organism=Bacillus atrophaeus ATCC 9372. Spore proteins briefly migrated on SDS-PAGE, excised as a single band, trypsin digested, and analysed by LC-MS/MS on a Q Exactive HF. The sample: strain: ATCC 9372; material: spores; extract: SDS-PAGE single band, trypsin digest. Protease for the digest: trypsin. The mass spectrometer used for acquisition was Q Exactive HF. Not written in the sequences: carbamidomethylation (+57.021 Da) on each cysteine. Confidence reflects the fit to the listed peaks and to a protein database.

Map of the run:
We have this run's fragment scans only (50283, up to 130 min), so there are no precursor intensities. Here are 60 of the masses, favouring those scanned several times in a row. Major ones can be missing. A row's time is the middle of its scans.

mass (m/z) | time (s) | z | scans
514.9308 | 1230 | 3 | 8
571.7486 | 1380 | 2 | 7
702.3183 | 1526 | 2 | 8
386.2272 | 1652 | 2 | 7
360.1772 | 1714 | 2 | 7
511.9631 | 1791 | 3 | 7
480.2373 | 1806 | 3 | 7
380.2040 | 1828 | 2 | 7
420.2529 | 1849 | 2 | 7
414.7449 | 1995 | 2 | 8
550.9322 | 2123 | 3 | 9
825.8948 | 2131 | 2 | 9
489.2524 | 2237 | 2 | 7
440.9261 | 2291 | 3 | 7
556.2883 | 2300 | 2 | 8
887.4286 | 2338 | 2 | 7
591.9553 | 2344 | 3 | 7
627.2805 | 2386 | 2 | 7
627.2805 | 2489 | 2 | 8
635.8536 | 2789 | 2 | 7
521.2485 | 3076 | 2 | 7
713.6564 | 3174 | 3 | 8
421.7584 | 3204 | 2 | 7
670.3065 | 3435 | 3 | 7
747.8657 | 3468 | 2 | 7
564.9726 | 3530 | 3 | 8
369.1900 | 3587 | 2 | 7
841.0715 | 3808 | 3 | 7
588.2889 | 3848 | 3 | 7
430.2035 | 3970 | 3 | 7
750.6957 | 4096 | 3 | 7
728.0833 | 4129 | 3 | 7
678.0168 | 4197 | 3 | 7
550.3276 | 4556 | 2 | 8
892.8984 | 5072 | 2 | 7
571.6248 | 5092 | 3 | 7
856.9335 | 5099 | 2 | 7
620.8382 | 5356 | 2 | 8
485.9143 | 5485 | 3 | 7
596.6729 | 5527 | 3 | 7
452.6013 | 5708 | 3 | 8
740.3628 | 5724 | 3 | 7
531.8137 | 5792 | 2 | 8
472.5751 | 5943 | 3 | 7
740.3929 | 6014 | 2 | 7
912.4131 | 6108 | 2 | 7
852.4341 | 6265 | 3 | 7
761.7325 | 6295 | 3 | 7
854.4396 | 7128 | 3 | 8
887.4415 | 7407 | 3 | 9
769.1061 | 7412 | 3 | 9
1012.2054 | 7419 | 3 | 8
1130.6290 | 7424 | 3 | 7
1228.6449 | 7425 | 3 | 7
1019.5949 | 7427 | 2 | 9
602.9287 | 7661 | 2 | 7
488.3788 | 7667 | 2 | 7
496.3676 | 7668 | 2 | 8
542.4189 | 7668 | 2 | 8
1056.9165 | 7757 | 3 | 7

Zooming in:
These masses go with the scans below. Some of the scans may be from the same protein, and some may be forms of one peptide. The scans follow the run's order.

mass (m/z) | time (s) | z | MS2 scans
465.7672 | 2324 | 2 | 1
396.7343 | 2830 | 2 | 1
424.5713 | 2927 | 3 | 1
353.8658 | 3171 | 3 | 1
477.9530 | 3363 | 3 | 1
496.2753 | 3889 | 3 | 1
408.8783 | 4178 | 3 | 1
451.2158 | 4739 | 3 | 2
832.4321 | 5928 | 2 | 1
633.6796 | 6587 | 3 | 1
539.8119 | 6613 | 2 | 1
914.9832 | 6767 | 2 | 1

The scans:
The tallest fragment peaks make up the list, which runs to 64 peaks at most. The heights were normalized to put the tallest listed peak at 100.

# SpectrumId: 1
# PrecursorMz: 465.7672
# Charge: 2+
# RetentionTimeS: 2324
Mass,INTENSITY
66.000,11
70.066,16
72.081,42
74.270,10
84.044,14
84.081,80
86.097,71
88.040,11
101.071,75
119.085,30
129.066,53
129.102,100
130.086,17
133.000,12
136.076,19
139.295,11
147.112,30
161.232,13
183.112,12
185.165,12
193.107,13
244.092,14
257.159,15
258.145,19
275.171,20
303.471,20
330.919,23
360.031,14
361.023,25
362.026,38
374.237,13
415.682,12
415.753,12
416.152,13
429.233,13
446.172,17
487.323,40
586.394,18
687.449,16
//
Plausible peptides: {"GADTVLVQK": "99%"}
Protein: Cyclic-di-AMP phosphodiesterase (BATR1942_18350, A0ABM5M329)
Matched peaks: 72.081 (imm. V), 84.044 (imm. Q-17), 84.081 (imm. K-17), 86.097 (imm. L/I), 88.040 (imm. D), 101.071 (a2), 129.066 (b2), 129.102 (y1-18), 130.086 (y1-17), 147.112 (y1), 244.092 (b3), 257.159 (y2-18), 258.145 (y2-17), 275.171 (y2), 374.237 (y3), 429.233 (DTVL internal), 487.323 (y4), 586.394 (y5), 687.449 (y6)

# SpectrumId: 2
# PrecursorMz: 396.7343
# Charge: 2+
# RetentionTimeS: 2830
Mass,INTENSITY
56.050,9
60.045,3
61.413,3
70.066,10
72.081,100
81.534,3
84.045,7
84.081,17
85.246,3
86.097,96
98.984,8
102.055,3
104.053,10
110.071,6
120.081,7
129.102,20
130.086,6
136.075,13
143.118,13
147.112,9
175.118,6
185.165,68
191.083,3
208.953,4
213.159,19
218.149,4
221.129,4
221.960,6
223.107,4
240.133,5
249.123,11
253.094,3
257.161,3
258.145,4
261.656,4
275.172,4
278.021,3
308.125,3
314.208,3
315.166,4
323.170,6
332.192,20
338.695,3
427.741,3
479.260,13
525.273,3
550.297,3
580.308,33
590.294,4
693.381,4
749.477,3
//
Plausible peptides: {"VLTFGQK": "99%"}
Protein: Endonuclease MutS2 (mutS2, A0ABM5LZK9)
Matched peaks: 72.081 (imm. V), 84.045 (imm. Q-17), 84.081 (imm. K-17), 86.097 (imm. L/I), 120.081 (imm. F), 129.102 (y1-18), 130.086 (y1-17), 147.112 (y1), 185.165 (a2), 213.159 (b2), 221.129 (TF-28 internal), 240.133 (y4^2+), 249.123 (TF internal), 257.161 (y2-18), 258.145 (y2-17), 275.172 (y2), 314.208 (b3), 315.166 (y3-17), 332.192 (y3), 479.260 (y4), 580.308 (y5)

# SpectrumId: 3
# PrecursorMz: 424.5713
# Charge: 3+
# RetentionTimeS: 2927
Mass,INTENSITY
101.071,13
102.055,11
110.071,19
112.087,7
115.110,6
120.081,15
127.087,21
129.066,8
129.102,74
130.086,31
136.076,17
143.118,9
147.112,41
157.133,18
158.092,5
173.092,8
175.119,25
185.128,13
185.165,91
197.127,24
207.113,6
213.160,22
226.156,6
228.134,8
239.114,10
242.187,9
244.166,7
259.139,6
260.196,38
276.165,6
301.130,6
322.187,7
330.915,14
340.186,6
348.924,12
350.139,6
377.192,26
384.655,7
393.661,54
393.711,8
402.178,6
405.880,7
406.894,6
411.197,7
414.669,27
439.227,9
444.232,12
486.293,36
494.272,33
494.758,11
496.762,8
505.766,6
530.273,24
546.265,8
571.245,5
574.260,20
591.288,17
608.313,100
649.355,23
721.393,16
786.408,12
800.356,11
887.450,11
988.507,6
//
Plausible peptides: {"VIATTHYPELK": "99%"}
Protein: Endonuclease MutS2 (mutS2, A0ABM5LZK9)
Matched peaks: 102.055 (imm. E), 110.071 (imm. H), 129.102 (y1-18), 130.086 (y1-17), 136.076 (imm. Y), 147.112 (y1), 185.165 (a2), 213.160 (b2), 242.187 (y2-18), 260.196 (y2), 340.186 (PEL internal), 393.711 (b7^2+), 402.178 (THY internal), 411.197 (ATTH internal), 444.232 (y7^2+), 486.293 (b5), 494.758 (y8^2+), 530.273 (y9^2+), 649.355 (y5), 786.408 (b7), 887.450 (y7), 988.507 (y8)

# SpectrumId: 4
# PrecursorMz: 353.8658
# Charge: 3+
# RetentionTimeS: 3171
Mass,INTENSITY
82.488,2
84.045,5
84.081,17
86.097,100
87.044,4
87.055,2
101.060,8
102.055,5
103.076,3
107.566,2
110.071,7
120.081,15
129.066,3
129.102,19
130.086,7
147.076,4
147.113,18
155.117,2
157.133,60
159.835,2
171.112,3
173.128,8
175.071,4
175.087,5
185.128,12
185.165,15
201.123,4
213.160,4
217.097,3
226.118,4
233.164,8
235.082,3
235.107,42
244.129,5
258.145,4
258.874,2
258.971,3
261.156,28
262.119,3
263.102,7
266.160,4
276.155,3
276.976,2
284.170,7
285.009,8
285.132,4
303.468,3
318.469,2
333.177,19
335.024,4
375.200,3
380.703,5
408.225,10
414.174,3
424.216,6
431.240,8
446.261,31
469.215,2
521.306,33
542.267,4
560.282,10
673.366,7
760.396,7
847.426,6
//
Plausible peptides: {"VLSSLEFHK": "99%"}
Protein: Endonuclease MutS2 (mutS2, A0ABM5LZK9)
Matched peaks: 84.045 (imm. E-18), 84.081 (imm. K-17), 86.097 (imm. L/I), 102.055 (imm. E), 110.071 (imm. H), 120.081 (imm. F), 129.102 (y1-18), 130.086 (y1-17), 147.113 (y1), 185.165 (a2), 213.160 (b2), 266.160 (y2-18), 284.170 (y2), 380.703 (y6^2+), 414.174 (EFH internal), 424.216 (y7^2+), 431.240 (y3), 542.267 (y4-18), 560.282 (y4), 673.366 (y5), 760.396 (y6), 847.426 (y7)

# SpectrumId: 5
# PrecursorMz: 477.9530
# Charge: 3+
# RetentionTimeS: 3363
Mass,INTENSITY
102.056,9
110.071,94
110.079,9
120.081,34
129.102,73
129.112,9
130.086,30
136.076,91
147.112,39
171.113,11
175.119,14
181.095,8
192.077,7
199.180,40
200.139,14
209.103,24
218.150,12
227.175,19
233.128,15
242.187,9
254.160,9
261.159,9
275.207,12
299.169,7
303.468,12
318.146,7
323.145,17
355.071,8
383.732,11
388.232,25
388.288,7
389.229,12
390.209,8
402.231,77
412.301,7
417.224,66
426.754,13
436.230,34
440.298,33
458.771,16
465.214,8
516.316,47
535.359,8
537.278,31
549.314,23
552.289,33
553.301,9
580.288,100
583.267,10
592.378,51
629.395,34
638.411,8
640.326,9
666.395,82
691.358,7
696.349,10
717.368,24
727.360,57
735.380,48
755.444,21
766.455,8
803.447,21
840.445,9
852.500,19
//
Plausible peptides: {"RLGLPEHIIGQAK": "99%"}
Protein: Endonuclease MutS2 (mutS2, A0ABM5LZK9)
Matched peaks: 102.056 (imm. E), 110.071 (imm. H), 129.102 (y1-18), 129.112 (a1), 130.086 (y1-17), 147.112 (y1), 200.139 (y2-18), 218.150 (y2), 299.169 (IGQ internal), 383.732 (y7^2+), 402.231 (b7^2+), 412.301 (a4), 440.298 (b4), 458.771 (b8^2+), 516.316 (y5), 629.395 (y6), 666.395 (b6), 766.455 (y7), 803.447 (b7)
Probably co-isolated: AHNILM[Oxidation]PTFSQR, 3+, precursor 477.58. Ions: 175.119 (y1), 209.103 (b2), 323.145 (b3), 390.209 (y3), 436.230 (b4), 537.278 (y4), 549.314 (b5), 696.349 (b6), 735.380 (y6)

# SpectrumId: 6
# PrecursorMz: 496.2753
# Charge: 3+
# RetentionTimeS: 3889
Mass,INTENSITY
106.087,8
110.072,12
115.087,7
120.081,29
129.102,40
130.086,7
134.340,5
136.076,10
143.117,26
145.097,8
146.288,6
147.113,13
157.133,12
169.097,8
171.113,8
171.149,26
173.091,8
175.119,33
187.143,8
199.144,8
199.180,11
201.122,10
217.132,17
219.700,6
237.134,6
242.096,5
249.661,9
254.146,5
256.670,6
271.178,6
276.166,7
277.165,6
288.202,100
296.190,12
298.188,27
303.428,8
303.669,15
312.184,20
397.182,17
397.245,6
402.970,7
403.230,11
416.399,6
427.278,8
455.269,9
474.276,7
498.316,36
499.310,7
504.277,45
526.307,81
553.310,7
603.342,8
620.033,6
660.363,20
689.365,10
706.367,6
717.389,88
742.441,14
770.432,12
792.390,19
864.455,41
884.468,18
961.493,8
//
Plausible peptides: {"LRGQAPFGGVTDIR": "99%"}
Protein: Endonuclease MutS2 (mutS2, A0ABM5LZK9)
Matched peaks: 120.081 (imm. F), 169.097 (AP internal), 175.119 (y1), 201.122 (VT internal), 271.178 (y2-17), 288.202 (y2), 303.669 (b6-17^2+), 312.184 (b6^2+), 403.230 (y3), 427.278 (a4), 455.269 (b4), 498.316 (a5), 504.277 (y4), 526.307 (b5), 603.342 (y5), 660.363 (y6), 717.389 (y7), 770.432 (b7), 864.455 (y8), 884.468 (b9), 961.493 (y9)

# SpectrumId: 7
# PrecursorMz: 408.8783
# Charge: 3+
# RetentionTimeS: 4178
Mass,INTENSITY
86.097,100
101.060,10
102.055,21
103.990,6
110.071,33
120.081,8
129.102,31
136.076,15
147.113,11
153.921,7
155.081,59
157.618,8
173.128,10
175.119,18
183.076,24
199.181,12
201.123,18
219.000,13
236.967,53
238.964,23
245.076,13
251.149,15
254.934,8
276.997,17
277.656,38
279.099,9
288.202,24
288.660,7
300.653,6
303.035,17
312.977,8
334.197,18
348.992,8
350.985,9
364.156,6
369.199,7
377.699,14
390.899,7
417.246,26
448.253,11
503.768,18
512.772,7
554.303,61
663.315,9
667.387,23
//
Plausible peptides: {"EAEDIIHELR": "99%"}
Protein: Endonuclease MutS2 (mutS2, A0ABM5LZK9)
Matched peaks: 86.097 (imm. L/I), 102.055 (a1), 110.071 (imm. H), 175.119 (y1), 183.076 (b2-18), 245.076 (ED internal), 251.149 (IH internal), 277.656 (y4^2+), 288.202 (y2), 334.197 (y5^2+), 417.246 (y3), 448.253 (y7^2+), 503.768 (y8-18^2+), 512.772 (y8^2+), 554.303 (y4), 667.387 (y5)

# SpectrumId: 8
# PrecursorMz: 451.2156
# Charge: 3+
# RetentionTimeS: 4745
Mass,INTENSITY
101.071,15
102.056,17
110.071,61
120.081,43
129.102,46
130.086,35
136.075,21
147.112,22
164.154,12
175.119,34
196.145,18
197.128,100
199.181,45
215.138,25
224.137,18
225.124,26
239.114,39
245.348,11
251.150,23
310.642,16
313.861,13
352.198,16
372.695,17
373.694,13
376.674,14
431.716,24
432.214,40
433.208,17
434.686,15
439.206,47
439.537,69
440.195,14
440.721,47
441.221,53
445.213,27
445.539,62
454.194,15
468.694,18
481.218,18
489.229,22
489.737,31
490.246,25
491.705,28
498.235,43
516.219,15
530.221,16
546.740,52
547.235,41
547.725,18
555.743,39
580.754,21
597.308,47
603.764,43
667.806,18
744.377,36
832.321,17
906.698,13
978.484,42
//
Plausible peptides: no peptide assigned

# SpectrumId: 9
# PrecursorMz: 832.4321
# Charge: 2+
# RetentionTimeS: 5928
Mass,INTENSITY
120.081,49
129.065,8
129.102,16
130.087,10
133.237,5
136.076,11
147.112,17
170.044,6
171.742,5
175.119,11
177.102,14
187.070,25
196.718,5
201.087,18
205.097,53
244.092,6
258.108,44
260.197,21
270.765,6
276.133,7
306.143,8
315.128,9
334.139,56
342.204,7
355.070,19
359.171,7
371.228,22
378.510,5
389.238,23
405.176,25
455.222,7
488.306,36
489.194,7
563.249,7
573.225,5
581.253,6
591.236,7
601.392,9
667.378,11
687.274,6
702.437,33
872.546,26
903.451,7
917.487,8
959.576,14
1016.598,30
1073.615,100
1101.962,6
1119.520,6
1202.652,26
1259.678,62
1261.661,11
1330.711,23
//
Plausible peptides: {"FGEAGEGGSGITIVELK": "99%"}
Protein: Endonuclease MutS2 (mutS2, A0ABM5LZK9)
Matched peaks: 120.081 (imm. F), 129.065 (AG internal), 129.102 (y1-18), 130.087 (y1-17), 147.112 (y1), 177.102 (a2), 187.070 (GE internal), 201.087 (EA internal), 205.097 (b2), 244.092 (GEG internal), 258.108 (GEA internal), 260.197 (y2), 306.143 (a3), 315.128 (GEAG internal), 334.139 (b3), 342.204 (IVE internal), 371.228 (y3-18), 389.238 (y3), 405.176 (b4), 488.306 (y4), 563.249 (a6), 573.225 (b6-18), 591.236 (b6), 601.392 (y5), 687.274 (b8-18), 702.437 (y6), 872.546 (y8), 959.576 (y9), 1016.598 (y10), 1073.615 (y11), 1202.652 (y12), 1259.678 (y13), 1330.711 (y14)

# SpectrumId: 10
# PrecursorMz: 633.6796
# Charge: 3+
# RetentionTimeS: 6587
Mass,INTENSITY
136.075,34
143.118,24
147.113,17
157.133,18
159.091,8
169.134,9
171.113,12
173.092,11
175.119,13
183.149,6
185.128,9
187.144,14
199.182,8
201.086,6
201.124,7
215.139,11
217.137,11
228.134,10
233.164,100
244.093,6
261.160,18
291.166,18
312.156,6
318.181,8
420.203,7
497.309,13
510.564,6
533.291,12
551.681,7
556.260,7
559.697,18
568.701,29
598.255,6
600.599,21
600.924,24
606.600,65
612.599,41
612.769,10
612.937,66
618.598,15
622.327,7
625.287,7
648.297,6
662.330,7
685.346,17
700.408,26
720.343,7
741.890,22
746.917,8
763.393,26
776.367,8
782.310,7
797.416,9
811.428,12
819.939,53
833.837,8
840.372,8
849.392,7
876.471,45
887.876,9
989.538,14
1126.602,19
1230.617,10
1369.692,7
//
Plausible peptides: {"FIGVLNEHILTELEGSK": "99%"}
Protein: Cyclic-di-AMP phosphodiesterase (BATR1942_18350, A0ABM5M329)
Matched peaks: 147.113 (y1), 233.164 (a2), 261.160 (b2), 291.166 (y3), 318.181 (b3), 420.203 (y4), 533.291 (y5), 662.330 (y6), 685.346 (y12^2+), 741.890 (y13^2+), 763.393 (y7), 811.428 (y15-17^2+), 819.939 (y15^2+), 876.471 (y8), 989.538 (y9), 1126.602 (y10), 1369.692 (y12)

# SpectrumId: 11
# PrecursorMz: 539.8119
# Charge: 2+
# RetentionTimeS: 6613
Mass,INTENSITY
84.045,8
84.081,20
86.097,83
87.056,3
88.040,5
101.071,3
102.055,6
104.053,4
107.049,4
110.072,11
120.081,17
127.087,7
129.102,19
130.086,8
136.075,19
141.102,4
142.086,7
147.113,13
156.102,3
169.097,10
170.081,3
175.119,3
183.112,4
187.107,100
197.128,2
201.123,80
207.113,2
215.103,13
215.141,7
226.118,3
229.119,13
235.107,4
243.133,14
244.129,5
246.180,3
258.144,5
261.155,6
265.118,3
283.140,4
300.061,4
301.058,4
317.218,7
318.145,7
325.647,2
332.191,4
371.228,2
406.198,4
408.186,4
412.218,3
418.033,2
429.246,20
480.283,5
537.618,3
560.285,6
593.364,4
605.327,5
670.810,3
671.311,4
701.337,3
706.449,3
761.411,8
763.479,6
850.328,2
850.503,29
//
Plausible peptides: {"DISGLLYAVK": "99%"}
Protein: Endonuclease MutS2 (mutS2, A0ABM5LZK9)
Matched peaks: 84.081 (imm. K-17), 86.097 (imm. L/I), 88.040 (a1), 129.102 (y1-18), 130.086 (y1-17), 136.075 (imm. Y), 147.113 (y1), 201.123 (a2), 207.113 (YA-28 internal), 229.119 (b2), 235.107 (YA internal), 246.180 (y2), 258.144 (ISG internal), 317.218 (y3), 371.228 (ISGL internal), 480.283 (y4), 593.364 (y5), 706.449 (y6), 763.479 (y7), 850.503 (y8)

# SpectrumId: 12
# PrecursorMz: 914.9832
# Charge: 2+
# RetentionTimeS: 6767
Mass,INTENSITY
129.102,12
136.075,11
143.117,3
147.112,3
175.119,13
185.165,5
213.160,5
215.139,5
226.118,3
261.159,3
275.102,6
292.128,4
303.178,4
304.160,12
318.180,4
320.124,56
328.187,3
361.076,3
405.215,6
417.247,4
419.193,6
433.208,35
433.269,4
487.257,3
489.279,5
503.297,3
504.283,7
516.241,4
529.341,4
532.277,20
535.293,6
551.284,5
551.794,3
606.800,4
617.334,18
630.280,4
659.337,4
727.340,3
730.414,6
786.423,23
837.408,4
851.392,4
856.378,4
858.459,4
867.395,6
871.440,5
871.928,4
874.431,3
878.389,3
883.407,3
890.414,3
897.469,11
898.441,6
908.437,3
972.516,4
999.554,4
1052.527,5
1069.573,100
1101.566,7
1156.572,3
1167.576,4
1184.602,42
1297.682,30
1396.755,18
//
Plausible peptides: {"DGFIVIDPNQIGASVQR": "99%"}
Protein: Cyclic-di-AMP phosphodiesterase (BATR1942_18350, A0ABM5M329)
Matched peaks: 175.119 (y1), 185.165 (IV-28 internal), 213.160 (IV internal), 261.159 (FI internal), 292.128 (a3), 303.178 (y2), 318.180 (GFI internal), 320.124 (b3), 328.187 (VID internal), 405.215 (a4), 417.247 (GFIV internal), 433.208 (b4), 489.279 (y4), 504.283 (a5), 532.277 (b5), 535.293 (y10^2+), 617.334 (y6), 730.414 (y7), 972.516 (y9), 1069.573 (y10), 1167.576 (y11-17), 1184.602 (y11), 1297.682 (y12), 1396.755 (y13)

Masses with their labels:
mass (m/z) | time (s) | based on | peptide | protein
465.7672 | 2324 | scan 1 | GADTVLVQK | Cyclic-di-AMP phosphodiesterase (A0ABM5M329)
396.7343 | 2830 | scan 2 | VLTFGQK | mutS2
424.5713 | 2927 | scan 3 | VIATTHYPELK | mutS2
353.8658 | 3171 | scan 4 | VLSSLEFHK | mutS2
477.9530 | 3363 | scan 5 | RLGLPEHIIGQAK | mutS2
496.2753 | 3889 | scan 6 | LRGQAPFGGVTDIR | mutS2
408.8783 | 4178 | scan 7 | EAEDIIHELR | mutS2
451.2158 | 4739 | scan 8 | unassigned | -
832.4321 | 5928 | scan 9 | FGEAGEGGSGITIVELK | mutS2
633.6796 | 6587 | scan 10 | FIGVLNEHILTELEGSK | Cyclic-di-AMP phosphodiesterase (A0ABM5M329)
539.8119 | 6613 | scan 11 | DISGLLYAVK | mutS2
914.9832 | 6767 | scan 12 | DGFIVIDPNQIGASVQR | Cyclic-di-AMP phosphodiesterase (A0ABM5M329)

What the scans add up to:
- Scans 1, 10 and 12: 3 peptides of Cyclic-di-AMP phosphodiesterase (BATR1942_18350, A0ABM5M329). These scans cover residues 227-243, 369-385 and 522-530 of its 659 residues.
- Scans 2, 3, 4, 5, 6, 7, 9 and 11: 8 peptides of Endonuclease MutS2 (mutS2, A0ABM5LZK9). These scans cover residues 5-13, 59-72, 91-100, 444-454, 497-509, 586-595, 647-653 and 769-785 of its 785 residues.